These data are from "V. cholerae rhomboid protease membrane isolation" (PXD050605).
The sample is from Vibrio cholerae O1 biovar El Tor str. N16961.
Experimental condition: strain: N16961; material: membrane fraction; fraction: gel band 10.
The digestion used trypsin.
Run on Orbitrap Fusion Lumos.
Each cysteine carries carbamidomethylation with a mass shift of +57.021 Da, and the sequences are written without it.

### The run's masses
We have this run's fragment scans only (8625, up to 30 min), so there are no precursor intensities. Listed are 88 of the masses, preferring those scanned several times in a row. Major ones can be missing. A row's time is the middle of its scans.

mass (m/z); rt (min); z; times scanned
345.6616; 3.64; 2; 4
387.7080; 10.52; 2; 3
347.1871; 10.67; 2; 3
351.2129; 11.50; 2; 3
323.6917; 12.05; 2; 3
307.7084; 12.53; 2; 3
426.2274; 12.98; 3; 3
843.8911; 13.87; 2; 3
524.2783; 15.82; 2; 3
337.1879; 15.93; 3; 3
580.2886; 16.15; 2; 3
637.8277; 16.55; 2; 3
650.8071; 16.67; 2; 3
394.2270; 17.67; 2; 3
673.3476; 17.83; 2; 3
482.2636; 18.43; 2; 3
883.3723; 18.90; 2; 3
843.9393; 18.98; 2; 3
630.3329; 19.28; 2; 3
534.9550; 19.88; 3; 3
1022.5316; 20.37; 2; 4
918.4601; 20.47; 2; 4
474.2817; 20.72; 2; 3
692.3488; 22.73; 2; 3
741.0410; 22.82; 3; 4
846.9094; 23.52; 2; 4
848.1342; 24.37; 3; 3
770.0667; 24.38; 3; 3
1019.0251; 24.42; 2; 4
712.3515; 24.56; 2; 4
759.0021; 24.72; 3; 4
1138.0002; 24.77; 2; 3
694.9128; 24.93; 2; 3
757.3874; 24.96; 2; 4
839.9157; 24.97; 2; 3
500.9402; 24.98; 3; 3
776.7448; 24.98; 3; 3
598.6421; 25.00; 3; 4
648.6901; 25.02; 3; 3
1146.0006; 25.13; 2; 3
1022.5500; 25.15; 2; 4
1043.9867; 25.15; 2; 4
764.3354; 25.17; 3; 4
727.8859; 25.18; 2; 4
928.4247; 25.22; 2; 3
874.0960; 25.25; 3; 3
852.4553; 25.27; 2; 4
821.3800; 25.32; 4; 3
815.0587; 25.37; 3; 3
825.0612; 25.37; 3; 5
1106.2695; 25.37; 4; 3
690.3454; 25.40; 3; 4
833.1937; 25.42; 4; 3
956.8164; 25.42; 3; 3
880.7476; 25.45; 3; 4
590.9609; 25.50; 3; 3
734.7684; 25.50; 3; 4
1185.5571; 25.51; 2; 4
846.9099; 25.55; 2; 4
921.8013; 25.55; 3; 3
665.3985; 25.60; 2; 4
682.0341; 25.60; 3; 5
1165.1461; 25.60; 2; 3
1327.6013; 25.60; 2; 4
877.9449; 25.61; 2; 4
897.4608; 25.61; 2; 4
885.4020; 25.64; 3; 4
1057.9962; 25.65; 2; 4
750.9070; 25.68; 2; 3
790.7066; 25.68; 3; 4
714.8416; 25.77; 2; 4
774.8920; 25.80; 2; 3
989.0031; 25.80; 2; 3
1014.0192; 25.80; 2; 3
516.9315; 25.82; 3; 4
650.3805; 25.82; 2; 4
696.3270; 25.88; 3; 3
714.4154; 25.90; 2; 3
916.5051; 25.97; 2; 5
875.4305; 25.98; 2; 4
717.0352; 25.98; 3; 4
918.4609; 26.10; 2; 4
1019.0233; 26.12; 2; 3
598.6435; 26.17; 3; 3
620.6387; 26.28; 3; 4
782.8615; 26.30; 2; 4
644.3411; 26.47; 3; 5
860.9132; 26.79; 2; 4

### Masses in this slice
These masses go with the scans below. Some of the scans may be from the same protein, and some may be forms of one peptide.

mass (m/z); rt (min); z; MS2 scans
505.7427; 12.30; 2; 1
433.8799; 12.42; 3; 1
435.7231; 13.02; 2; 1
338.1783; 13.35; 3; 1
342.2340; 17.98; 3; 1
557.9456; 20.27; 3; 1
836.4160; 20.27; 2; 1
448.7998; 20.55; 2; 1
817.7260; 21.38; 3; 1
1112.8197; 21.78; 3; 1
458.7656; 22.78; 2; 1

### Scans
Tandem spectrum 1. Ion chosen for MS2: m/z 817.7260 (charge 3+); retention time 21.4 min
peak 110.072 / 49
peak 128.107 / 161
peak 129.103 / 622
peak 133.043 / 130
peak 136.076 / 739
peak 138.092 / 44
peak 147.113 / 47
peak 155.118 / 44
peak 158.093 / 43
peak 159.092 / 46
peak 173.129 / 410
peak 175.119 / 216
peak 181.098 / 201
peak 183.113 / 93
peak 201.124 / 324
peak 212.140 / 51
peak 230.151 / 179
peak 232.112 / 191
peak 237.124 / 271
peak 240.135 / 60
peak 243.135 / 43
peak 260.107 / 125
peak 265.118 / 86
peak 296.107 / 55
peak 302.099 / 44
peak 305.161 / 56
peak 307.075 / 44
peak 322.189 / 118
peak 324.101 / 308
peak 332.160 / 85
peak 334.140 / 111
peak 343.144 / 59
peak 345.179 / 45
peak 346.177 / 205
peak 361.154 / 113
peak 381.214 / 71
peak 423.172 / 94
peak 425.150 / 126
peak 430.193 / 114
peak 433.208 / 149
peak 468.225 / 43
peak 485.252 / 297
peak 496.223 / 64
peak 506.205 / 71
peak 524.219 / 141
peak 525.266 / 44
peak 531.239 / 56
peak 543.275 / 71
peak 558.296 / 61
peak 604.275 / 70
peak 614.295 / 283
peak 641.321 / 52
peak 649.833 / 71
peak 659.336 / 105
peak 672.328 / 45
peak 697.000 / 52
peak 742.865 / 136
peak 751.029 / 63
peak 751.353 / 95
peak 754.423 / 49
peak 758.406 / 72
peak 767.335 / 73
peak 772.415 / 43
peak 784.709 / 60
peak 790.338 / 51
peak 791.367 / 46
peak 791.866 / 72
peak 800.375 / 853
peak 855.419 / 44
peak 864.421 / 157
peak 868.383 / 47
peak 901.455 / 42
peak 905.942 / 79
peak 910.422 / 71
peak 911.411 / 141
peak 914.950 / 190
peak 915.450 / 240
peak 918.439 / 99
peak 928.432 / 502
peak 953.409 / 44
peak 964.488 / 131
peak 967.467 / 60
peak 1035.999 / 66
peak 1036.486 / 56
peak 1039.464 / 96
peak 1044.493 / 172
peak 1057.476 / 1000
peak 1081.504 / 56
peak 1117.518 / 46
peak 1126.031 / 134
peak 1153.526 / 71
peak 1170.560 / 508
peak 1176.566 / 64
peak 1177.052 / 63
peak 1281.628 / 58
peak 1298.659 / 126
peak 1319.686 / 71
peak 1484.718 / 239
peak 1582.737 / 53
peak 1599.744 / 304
Putative peptide: VTYCVTKDGEKIEQWEYFR
Probability: 99%
Fragment ions:
ion	m/z
y7	1057.476
y5	800.375
Imm-Y	136.076
y8	1170.560
y6	928.432
a2	173.129
b2	201.124
internal YC	324.101
y12	1599.744
y3	485.252
y4	614.295
internal TY-CO	237.124
y14++ isotope	915.450
y11	1484.718
y1	175.119
b3-H2O	346.177
internal CV-CO	232.112
y14++	914.950
internal TK	230.151
y16++	1044.493
y13++	864.421
b4	524.219
y6-NH3	911.411
y11++	742.865
y17++	1126.031
y15++	964.488
Imm-C(cam)	133.043
internal TYC	425.150
y9	1298.659
internal CV	260.107
y2	322.189
internal KDGE	430.193
internal CVT	361.154
y7-H2O	1039.464
internal YCV	423.172
b2-H2O	183.113
internal TY	265.118
y14-H2O++	905.942
y12-NH3++	791.866
y9++	649.833
b4-H2O	506.205
y6-H2O	910.422
b10	1153.526
a4	496.223
y18++	1176.566
y17+++	751.029
y18+++	784.709
b8	967.467
internal CVT-H2O	343.144
b11	1281.628
y2-NH3	305.161
internal YC-CO	296.107
y12-NH3	1582.737
internal TK-H2O	212.140
y17-NH3++	1117.518
Imm-W	159.092
y12-H2O++	791.367
internal TKD	345.179
y13-H2O++	855.419
internal DGE	302.099
internal IE	243.135
y3-NH3	468.225
y1-NH3	158.093

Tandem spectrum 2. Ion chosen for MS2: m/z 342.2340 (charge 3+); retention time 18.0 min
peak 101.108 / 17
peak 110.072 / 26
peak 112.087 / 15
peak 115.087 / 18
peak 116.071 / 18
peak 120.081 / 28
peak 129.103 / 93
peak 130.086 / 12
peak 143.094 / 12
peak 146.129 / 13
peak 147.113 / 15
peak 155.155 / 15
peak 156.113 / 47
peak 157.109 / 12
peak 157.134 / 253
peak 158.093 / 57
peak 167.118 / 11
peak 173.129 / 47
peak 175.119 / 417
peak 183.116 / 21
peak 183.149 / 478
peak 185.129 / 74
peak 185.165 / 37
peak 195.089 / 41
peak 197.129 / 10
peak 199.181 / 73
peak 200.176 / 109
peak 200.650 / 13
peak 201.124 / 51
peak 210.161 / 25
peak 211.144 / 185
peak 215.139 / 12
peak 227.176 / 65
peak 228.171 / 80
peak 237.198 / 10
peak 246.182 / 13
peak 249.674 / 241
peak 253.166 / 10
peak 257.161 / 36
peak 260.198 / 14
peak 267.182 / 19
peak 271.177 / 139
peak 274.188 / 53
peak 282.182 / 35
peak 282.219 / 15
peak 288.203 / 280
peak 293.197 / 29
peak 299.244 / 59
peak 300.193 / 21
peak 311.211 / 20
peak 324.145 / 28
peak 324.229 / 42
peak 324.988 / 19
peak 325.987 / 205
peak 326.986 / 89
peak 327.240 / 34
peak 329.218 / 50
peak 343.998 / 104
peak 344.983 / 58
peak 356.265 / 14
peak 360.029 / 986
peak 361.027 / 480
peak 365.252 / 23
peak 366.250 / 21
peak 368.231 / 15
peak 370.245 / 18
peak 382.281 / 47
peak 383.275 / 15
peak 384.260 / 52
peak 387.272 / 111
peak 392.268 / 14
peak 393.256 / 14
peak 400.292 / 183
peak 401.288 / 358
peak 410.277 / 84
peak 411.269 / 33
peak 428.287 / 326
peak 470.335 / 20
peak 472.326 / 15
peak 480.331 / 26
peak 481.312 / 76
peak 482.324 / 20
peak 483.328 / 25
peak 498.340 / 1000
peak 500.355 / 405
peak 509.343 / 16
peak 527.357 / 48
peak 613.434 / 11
Putative peptide: KVTVVPILR
Probability: 99%
Fragment ions:
ion	m/z
y4	498.340
y1	175.119
y3	401.288
b4	428.287
y2	288.203
y4++	249.674
b2-NH3	211.144
a4	400.292
y2-NH3	271.177
a2	200.176
b4-H2O	410.277
b2	228.171
y4-NH3	481.312
internal IL-CO	199.181
internal IL	227.176
y1-NH3	158.093
y3-NH3	384.260
internal VT	201.124
b3	329.218
b5	527.357
internal VT-CO	173.129
internal PIL	324.229
internal VTV-H2O	282.182
y4-H2O	480.331
b2-H2O	210.161
internal VTV	300.193
b3-H2O	311.211
a1	101.108
b5-H2O	509.343
y3-H2O	383.275
Imm-R-NH3	112.087
y1-H2O	157.109
internal VP	197.129

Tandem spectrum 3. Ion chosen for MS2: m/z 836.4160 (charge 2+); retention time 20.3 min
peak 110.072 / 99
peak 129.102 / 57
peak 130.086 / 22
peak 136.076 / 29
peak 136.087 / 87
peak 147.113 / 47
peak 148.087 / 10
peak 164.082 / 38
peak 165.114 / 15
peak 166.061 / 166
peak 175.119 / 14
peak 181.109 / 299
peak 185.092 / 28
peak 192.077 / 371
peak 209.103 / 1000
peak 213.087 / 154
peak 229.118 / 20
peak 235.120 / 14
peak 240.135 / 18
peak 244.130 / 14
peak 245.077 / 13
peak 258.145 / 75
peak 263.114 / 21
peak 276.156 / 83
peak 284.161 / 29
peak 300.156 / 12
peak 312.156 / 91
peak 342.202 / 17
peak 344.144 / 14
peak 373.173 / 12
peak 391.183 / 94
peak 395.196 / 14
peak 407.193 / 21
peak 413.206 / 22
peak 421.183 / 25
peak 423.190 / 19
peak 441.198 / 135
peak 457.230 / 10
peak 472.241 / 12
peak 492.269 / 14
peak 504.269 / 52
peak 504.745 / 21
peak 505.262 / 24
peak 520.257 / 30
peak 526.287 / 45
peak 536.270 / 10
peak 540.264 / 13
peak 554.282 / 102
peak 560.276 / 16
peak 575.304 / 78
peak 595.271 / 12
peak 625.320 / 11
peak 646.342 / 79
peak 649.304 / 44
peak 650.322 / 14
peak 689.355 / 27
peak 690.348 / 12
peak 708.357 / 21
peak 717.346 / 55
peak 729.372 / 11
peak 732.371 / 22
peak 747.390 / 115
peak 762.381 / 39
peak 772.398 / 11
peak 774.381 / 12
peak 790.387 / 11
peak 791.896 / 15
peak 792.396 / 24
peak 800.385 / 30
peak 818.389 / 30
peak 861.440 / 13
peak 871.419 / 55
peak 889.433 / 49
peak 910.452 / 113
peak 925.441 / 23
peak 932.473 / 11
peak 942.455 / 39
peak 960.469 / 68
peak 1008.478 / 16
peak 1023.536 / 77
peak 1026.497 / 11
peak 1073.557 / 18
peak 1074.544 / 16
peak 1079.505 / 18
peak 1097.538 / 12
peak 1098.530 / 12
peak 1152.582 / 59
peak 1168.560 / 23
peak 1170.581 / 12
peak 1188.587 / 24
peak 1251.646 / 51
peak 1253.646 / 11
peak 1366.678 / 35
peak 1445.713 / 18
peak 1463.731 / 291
Putative peptide: AHPDVELYTAAIDEK
Probability: 99%
Fragment ions:
ion	m/z
b2	209.103
a2	181.109
y13	1463.731
internal PD	213.087
internal PDVE	441.198
y7	747.390
y8	910.452
internal PDVEL	554.282
Imm-H	110.072
y3	391.183
internal PDV	312.156
y2	276.156
y6	646.342
y5	575.304
y9	1023.536
y2-H2O	258.145
y10	1152.582
y1-H2O	129.102
internal PDVELY	717.346
y4	504.269
y11	1251.646
y1	147.113
b7	762.381
y12	1366.678
b5	520.257
Imm-Y	136.076
internal PD-CO	185.092
b4	421.183
y14-H2O++ isotope	792.396
b11	1168.560
b8	925.441
y13++	732.371
y1-NH3	130.086
internal YTAA	407.193
b9-H2O++	504.745
internal VE	229.118
y13-H2O	1445.713
internal VEL	342.202
b9-H2O	1008.478
y14-H2O++	791.896
internal DVE	344.144
internal HP	235.120
internal TAA	244.130
b10-H2O++	540.264
internal DE	245.077
y3-H2O	373.173
b10	1097.538
internal AID	300.156
y7-H2O	729.372
b9	1026.497
internal DVEL	457.230

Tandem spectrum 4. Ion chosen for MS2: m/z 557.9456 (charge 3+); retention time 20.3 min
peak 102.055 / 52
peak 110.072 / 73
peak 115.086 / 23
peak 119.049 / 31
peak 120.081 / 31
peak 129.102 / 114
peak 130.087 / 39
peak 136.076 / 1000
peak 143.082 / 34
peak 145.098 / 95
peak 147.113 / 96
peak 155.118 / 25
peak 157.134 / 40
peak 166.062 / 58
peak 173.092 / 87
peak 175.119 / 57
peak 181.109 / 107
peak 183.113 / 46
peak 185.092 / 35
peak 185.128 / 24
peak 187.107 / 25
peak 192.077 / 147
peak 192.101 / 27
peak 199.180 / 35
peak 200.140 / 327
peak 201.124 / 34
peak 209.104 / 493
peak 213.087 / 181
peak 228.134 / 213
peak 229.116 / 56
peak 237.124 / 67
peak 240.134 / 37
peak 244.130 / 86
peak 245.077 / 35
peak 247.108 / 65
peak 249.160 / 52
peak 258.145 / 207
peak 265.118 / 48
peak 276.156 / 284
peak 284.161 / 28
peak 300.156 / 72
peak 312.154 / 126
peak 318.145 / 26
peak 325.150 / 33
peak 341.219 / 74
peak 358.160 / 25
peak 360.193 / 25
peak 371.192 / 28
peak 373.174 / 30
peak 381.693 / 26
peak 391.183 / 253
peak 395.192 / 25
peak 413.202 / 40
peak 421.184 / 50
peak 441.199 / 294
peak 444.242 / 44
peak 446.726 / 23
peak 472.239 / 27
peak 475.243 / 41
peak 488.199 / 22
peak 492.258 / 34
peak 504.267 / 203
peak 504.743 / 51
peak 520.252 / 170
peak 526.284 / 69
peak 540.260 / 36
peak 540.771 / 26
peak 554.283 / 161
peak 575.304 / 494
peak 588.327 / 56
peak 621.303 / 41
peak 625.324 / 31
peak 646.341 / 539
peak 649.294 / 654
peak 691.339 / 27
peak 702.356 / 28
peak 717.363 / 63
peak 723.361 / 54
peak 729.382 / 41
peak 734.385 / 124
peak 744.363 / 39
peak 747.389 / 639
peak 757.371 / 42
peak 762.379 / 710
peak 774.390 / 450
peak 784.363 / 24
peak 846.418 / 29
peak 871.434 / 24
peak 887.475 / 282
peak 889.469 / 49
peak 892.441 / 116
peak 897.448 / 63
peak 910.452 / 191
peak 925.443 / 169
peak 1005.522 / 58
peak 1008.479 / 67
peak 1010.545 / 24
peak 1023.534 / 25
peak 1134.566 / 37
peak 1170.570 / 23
The same neutral mass as scan 3, at another charge and at about the same time. Shared peaks include that scan's y2, y3, y4, y5, y6, y7, y8 and y9.
Putative peptide: AHPDVELYTAAIDEK
Probability: 99%
Fragment ions:
ion	m/z
Imm-Y	136.076
b7	762.379
b6	649.294
y7	747.389
y6	646.341
y5	575.304
b2	209.104
internal PDVE	441.199
y2	276.156
y3	391.183
y2-H2O	258.145
y4	504.267
y8	910.452
internal PD	213.087
b5	520.252
b8	925.443
internal PDVEL	554.283
internal PDV	312.154
a7	734.385
y8-H2O	892.441
y1-H2O	129.102
a2	181.109
y1	147.113
internal TA-CO	145.098
internal TA	173.092
internal TAA	244.130
Imm-H	110.072
internal AID	300.156
b9-H2O	1008.479
internal YT-CO	237.124
internal YT-H2O	247.108
a8	897.448
y9-H2O	1005.522
internal VE	229.116
y13-H2O++	723.361
Imm-E	102.055
b9-H2O++	504.743
b4	421.184
internal YT	265.118
y7-H2O	729.382
a6	621.303
internal AI-CO	157.134
b7-H2O	744.363
y1-NH3	130.087
y10-H2O	1134.566
b10-H2O++	540.260
internal PD-CO	185.092
internal DE	245.077
a5	492.258
internal VE-CO	201.124
internal AA	143.082
b6++	325.150
y3-H2O	373.174
internal AAID	371.192
b7++	381.693
internal IDE	358.160
y9	1023.534
internal AI	185.128
internal AA-CO	115.086
y8-H2O++	446.726

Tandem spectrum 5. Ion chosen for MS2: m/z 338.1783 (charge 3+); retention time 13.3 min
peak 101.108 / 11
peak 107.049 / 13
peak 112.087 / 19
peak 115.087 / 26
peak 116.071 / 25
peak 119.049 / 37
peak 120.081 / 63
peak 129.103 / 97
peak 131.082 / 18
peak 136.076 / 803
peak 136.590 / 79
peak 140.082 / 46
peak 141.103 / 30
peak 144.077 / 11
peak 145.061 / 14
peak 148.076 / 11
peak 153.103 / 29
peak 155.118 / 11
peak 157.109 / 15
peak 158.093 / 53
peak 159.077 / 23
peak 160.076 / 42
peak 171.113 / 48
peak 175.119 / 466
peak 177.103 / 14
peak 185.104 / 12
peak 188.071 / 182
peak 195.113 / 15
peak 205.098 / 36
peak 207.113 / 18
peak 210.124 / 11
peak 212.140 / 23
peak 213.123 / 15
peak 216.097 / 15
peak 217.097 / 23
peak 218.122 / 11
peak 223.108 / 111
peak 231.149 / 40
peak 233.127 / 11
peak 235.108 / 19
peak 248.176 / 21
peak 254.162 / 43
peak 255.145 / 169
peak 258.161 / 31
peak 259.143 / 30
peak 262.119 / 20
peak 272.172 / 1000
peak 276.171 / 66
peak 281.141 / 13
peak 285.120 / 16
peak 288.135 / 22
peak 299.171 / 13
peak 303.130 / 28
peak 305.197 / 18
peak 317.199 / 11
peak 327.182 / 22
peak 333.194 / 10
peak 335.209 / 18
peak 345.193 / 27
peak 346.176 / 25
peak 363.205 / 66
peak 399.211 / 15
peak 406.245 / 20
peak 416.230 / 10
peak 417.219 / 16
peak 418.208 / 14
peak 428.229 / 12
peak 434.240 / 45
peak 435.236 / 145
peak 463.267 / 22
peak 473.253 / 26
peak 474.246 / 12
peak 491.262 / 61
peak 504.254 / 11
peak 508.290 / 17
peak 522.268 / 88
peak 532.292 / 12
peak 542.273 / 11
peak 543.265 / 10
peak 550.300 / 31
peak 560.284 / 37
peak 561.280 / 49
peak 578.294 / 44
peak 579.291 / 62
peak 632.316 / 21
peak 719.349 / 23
Putative peptide: FGKTM[+15.9949]VSAR
Probability: 80%
Not ruled out: another sequence or form - 20%
Fragment ions:
ion	m/z
y1	175.119
Imm-F	120.081
y5	579.291
y1-NH3	158.093
y5-H2O	561.280
b4	434.240
b2	205.098
a4	406.245
Imm-R-NH3	112.087
a3	305.197
y1-H2O	157.109
a2	177.103
y5-H2O++	281.141
Imm-K	101.108
b4-H2O	416.230
b3	333.194

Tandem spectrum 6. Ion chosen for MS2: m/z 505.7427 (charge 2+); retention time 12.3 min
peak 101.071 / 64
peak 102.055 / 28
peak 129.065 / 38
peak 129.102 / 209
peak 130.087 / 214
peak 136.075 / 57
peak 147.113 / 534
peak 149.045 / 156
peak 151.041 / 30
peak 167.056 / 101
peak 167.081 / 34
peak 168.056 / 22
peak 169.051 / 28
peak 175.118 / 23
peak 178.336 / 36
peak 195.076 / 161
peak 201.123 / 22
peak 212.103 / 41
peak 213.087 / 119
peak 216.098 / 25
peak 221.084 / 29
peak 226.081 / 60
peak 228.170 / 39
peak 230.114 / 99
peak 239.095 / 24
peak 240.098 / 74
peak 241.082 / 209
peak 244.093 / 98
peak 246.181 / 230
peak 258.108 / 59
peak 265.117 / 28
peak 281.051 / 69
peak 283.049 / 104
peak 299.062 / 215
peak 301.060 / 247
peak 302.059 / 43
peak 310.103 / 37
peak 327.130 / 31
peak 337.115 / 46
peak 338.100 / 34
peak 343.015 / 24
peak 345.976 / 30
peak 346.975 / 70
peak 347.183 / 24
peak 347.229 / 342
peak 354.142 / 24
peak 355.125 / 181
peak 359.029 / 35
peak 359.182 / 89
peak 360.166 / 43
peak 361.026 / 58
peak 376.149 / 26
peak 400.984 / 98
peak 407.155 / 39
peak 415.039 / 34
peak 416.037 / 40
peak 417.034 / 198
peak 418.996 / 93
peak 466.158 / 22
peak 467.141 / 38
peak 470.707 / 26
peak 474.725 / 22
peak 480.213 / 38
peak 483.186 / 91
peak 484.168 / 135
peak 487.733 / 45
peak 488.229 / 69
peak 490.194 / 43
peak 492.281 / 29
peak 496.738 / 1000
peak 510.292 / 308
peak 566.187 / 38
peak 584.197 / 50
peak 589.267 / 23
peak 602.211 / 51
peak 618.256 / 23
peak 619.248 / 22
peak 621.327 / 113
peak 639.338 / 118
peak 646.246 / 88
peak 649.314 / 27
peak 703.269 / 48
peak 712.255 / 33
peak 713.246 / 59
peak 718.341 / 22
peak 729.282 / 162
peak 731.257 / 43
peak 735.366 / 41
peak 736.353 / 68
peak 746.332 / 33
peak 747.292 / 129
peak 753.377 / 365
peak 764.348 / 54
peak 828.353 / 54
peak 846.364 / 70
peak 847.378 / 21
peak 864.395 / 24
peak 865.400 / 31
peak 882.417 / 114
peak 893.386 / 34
Putative peptide: QENEYTVK
Probability: 99%
Fragment ions:
ion	m/z
precursor-H2O++	496.738
y1	147.113
y6	753.377
y3	347.229
y4	510.292
y2	246.181
y1-NH3	130.087
b2-NH3	241.082
y1-H2O	129.102
b3-NH3	355.125
b4-NH3	484.168
b6-H2O	747.292
y5	639.338
y7	882.417
y5-H2O	621.327
a2	230.114
internal EN	244.093
b4-H2O	483.186
b5-H2O	646.246
b2-H2O	240.098
b7-H2O	846.364
y6-NH3	736.353
a1	101.071
internal EN-H2O	226.081
b2	258.108
Imm-Y	136.075
y6-H2O	735.366
y2-H2O	228.170
internal NEY	407.155
y7-NH3	865.400
y4-H2O	492.281
Imm-E	102.055
internal YT	265.117
internal EN-CO	216.098
b3-H2O	354.142
internal TV	201.123

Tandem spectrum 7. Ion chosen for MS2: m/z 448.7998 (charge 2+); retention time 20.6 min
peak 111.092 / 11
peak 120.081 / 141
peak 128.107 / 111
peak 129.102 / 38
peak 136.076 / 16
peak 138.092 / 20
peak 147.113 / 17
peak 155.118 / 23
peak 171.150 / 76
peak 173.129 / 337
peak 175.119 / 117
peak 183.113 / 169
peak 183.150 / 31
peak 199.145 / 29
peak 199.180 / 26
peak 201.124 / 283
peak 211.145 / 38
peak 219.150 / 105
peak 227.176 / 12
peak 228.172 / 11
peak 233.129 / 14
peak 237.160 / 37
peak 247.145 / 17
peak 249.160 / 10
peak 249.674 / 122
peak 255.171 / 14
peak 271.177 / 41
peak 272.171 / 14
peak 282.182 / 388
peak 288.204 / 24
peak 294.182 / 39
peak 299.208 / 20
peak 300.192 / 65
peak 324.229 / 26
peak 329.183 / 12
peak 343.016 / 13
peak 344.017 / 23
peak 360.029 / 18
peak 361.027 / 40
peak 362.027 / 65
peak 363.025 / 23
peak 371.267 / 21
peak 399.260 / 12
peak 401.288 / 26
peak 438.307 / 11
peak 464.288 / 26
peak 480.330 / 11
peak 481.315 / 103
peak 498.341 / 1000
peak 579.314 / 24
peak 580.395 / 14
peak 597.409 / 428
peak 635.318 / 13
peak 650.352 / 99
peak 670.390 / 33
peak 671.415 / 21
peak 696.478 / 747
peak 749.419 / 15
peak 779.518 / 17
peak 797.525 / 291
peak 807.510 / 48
Relative to scan 2, this peptide measures about 128.10 Da lighter. The peaks in common include that scan's y1, y2, y3, y4 and y4++. Moved by the same mass: scan 2's b3 to 201.124 (b2 here), b4 to 300.192 (b3 here), b5 to 399.260 (b4 here).
Putative peptide: VTVVPILR
Probability: 99%
Fragment ions:
ion	m/z
y4	498.341
y6	696.478
y5	597.409
b3-H2O	282.182
a2	173.129
y7	797.525
b2	201.124
b2-H2O	183.113
y4++	249.674
y1	175.119
y4-NH3	481.315
internal VV-CO	171.150
b3	300.192
y2-NH3	271.177
internal PI	211.145
internal PI-CO	183.150
internal VV	199.145
internal IL-CO	199.180
y3	401.288
internal PIL	324.229
y2	288.204
a4	371.267
y5++	299.208
y7-H2O	779.518
internal IL	227.176
b4	399.260
y4-H2O	480.330

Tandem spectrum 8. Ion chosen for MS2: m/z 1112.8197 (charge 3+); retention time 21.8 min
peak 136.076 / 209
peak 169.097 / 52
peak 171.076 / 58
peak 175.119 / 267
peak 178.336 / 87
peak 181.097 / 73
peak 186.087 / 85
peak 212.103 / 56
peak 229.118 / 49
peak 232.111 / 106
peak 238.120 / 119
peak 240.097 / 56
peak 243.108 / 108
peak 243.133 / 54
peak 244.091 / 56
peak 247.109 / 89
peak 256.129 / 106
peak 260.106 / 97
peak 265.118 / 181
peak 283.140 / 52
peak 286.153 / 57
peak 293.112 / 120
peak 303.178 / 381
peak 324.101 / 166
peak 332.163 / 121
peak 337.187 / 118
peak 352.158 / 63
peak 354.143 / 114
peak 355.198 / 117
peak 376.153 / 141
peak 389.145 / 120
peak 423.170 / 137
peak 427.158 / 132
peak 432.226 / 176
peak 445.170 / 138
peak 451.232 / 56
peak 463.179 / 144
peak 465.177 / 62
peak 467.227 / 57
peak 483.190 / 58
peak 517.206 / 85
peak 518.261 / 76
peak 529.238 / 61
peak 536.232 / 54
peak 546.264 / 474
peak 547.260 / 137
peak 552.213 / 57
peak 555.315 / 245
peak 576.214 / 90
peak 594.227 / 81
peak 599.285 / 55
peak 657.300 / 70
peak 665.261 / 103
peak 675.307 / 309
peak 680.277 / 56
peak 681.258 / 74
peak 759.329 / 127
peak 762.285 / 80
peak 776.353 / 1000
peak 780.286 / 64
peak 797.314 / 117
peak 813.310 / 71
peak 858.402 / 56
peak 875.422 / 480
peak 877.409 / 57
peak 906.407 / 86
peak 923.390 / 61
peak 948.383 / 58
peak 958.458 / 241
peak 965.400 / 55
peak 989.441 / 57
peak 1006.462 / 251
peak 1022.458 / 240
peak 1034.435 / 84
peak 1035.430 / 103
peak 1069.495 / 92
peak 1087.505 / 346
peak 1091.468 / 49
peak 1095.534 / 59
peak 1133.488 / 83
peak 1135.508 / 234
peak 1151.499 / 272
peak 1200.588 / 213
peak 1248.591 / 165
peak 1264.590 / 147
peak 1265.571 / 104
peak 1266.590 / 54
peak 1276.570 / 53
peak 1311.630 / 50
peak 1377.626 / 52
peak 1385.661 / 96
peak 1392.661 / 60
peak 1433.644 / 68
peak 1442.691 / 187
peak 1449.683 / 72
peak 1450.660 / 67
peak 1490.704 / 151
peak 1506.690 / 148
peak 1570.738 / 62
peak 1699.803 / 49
Putative peptide: EYTSMANPASVYCVEQGGQLEM[+15.9949]VTENEQR
Probability: 99%
Fragment ions:
ion	m/z
y6	776.353
y7	875.422
y4	546.264
y2	303.178
y9-CH4SO	1087.505
y5	675.307
b11	1151.499
y1	175.119
y8-CH4SO	958.458
y8	1022.458
y10-CH4SO	1200.588
Imm-Y	136.076
y13-CH4SO	1442.691
a2	265.118
y3	432.226
internal YC	324.101
y13	1506.690
y10	1264.590
b4-H2O	463.179
b3-H2O	376.153
internal VYC	423.170
y6-NH3	759.329
b2	293.112
internal PAS-H2O	238.120
internal PASV	355.198
b7	797.314
internal QGG	243.108
internal PAS	256.129
internal CV-CO	232.111
b10-H2O isotope	1035.430
b6-H2O	665.261
internal CV	260.106
y12-CH4SO	1385.661
internal AN	186.087
internal CVEQ	517.206
b10-H2O	1034.435
b11-H2O	1133.488
b5-H2O	594.227
internal PASVY	518.261
y5-H2O	657.300
b7-NH3	780.286
y14-CH4SO	1570.738
y4-NH3	529.238
internal YTSM	483.190
b9-NH3	948.383
y2-NH3	286.153
internal YCVE	552.213
internal NP	212.103
internal EN	244.091
y7-NH3	858.402
b9	965.400
internal LE	243.133
internal ANP	283.140
internal PA	169.097
internal VE	229.118

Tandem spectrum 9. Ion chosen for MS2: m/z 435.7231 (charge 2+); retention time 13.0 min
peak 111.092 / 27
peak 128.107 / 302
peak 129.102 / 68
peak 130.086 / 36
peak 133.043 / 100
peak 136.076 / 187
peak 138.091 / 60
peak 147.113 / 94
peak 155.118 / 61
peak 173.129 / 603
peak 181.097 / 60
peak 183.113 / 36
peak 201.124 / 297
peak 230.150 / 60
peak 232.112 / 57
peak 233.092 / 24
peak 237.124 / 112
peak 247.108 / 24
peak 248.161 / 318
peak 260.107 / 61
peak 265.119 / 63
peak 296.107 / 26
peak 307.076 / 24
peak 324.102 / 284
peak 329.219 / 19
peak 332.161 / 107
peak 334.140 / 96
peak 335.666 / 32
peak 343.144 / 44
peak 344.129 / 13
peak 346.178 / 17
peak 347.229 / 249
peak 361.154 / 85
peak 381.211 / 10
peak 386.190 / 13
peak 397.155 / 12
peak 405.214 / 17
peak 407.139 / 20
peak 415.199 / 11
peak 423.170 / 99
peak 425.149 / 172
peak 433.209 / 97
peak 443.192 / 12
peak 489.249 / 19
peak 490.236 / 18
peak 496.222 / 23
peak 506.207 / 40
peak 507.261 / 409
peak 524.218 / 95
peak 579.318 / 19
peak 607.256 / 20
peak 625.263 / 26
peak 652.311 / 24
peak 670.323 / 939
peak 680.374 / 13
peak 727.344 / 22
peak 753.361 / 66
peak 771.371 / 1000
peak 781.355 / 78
Compared with scan 1, this peptide measures about 1580.72 Da lighter. Shared peaks include that scan's b2 and b4. Moved by the same mass, divided by the ion's charge: that scan's y17++ to 335.666 (y5++ here).
Putative peptide: VTYCVTK
Probability: 99%
Fragment ions:
ion	m/z
y6	771.371
y5	670.323
a2	173.129
y4	507.261
y2	248.161
b2	201.124
internal YC	324.102
y3	347.229
Imm-Y	136.076
internal TYC	425.149
internal TY-CO	237.124
Imm-C(cam)	133.043
internal YCV	423.170
b4	524.218
y1	147.113
internal CVT	361.154
y1-H2O	129.102
y6-H2O	753.361
internal TY	265.119
internal CV	260.107
y2-H2O	230.150
internal CV-CO	232.112
internal CVT-H2O	343.144
b4-H2O	506.207
y1-NH3	130.086
b2-H2O	183.113
y5++	335.666
internal YC-CO	296.107
y5-H2O	652.311
internal TY-H2O	247.108
a4	496.222
internal TYC-H2O	407.139
y4-H2O	489.249
y3-H2O	329.219
y4-NH3	490.236
b3-H2O	346.178
y6++	386.190

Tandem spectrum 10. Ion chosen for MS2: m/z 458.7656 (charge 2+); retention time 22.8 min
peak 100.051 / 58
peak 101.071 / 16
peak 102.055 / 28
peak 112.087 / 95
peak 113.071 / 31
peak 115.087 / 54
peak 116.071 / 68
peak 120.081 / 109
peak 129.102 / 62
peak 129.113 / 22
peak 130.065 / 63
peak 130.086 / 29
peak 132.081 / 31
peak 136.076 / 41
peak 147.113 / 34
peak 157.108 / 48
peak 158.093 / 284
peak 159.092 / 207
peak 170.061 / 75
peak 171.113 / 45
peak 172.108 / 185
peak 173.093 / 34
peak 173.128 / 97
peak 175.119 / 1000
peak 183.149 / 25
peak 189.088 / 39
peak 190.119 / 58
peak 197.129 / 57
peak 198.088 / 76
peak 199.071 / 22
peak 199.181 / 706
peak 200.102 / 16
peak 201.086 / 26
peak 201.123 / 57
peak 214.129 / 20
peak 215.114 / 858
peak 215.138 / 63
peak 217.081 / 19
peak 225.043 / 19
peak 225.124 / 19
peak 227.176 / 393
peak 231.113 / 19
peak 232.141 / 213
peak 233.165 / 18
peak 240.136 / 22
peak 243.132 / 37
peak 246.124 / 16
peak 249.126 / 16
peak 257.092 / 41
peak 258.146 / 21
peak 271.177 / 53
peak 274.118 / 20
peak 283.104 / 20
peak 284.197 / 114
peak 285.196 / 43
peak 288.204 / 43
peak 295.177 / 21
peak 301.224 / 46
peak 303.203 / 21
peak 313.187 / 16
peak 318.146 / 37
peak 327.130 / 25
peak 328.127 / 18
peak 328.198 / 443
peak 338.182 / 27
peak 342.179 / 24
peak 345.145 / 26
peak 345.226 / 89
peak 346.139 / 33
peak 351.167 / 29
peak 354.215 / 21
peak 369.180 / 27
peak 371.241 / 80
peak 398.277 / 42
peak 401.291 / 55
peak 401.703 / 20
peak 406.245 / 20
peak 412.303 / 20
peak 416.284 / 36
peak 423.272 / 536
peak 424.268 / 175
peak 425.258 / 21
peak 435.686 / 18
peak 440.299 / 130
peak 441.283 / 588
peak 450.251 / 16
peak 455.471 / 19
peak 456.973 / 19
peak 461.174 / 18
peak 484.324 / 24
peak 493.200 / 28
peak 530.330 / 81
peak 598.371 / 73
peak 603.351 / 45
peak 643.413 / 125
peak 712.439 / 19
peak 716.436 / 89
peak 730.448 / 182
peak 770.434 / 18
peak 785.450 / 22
Putative peptide: WSLELLR
Probability: 50%
Not ruled out: WSIEIIR - 50%
The sequence fits with Ile and with Leu.
Fragment ions (top candidate):
ion	m/z
y1	175.119
y1-NH3	158.093
Imm-W	159.092
y6	730.448
y5	643.413
Imm-R-NH3	112.087
y4	530.330
y3	401.291
y2-NH3	271.177
y1-H2O	157.108
y2	288.204
Imm-E	102.055
Imm-R	129.113
b2	274.118
y6-H2O	712.439
a2	246.124
precursor-NH3++	450.251

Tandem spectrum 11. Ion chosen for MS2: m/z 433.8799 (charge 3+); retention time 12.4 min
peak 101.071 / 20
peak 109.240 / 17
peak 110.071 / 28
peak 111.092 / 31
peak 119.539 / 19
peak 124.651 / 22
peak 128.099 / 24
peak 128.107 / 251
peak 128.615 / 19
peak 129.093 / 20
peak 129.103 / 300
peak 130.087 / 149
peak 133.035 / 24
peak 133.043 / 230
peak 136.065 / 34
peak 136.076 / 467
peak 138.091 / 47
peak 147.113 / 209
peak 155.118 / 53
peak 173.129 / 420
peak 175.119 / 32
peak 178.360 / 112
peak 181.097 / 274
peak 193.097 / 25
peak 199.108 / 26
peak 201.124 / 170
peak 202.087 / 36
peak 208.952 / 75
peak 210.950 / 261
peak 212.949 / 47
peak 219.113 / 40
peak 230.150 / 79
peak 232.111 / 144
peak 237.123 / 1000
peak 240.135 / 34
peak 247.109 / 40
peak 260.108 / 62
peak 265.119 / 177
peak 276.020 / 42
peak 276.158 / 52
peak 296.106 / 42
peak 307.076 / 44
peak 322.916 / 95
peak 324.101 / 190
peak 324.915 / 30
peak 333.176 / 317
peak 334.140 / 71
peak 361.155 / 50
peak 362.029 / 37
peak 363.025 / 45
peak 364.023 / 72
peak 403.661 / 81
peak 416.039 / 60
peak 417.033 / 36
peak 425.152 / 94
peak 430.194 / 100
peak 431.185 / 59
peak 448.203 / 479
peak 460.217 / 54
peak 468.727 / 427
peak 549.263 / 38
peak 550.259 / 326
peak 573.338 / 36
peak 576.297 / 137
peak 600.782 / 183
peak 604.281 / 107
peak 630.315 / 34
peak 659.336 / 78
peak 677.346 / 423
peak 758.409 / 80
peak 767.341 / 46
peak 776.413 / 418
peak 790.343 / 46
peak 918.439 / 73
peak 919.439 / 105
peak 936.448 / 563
Against scan 9, the neutral mass is about 429.19 Da heavier. Shared peaks include scan 9's b2 and y1. Shifted by that mass, divided by the ion's charge: scan 9's y2 to 677.346 (y6 here), y3 to 776.413 (y7 here), y4 to 936.448 (y8 here), y5++ to 550.259 (y9++ here), y6++ to 600.782 (y10++ here).
Putative peptide: VTYCVTKDGEK
Probability: 99%
Fragment ions:
ion	m/z
internal TY-CO	237.123
y8	936.448
y4	448.203
Imm-Y	136.076
y8++	468.727
y6	677.346
a2	173.129
y7	776.413
y9++	550.259
y3	333.176
y1-H2O	129.103
Imm-C(cam)	133.043
y1	147.113
internal YC	324.101
y10++	600.782
internal TY	265.119
b2	201.124
y1-NH3	130.087
internal CV-CO	232.111
y5	576.297
y4-H2O	430.194
internal TYC	425.152
y7-H2O	758.409
internal TK	230.150
y6-H2O	659.336
y8-H2O	918.439
internal CV	260.108
y8-NH3++	460.217
y2	276.158
internal CVT	361.155
internal YC-CO	296.106
internal TY-H2O	247.109

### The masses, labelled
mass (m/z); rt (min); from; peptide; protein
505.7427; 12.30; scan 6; QENEYTVK; Hemolysin (B1B1N2)
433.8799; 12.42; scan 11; VTYCVTKDGEK; Hemolysin (B1B1N2)
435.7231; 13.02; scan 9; VTYCVTK; Hemolysin (B1B1N2)
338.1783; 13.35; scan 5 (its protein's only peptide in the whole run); FGKTM[+15.9949]VSAR (uncertain); Acetoacetate--CoA ligase (A0ABD7SHQ0), if the peptide is right (rests on one peptide)
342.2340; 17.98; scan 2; KVTVVPILR; upp
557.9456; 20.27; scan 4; AHPDVELYTAAIDEK; upp
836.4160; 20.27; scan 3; AHPDVELYTAAIDEK; upp
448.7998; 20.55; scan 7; VTVVPILR; upp
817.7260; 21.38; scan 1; VTYCVTKDGEKIEQWEYFR; Hemolysin (B1B1N2)
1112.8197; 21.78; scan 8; EYTSMANPASVYCVEQGGQLEM[+15.9949]VTENEQR; Hemolysin (B1B1N2)
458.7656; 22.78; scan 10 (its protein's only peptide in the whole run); WSLELLR (I or L uncertain); lipA (rests on one peptide)

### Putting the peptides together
- Scans 1, 6, 8, 9 and 11: 5 peptides of Hemolysin (VC_A0594, B1B1N2). These scans cover residues 32-87 of its 93 residues.
- Scans 2, 3, 4 and 7: 3 peptides of Uracil phosphoribosyltransferase (upp, Q9KPY7). These scans cover residues 70-78 and 172-186 of its 208 residues.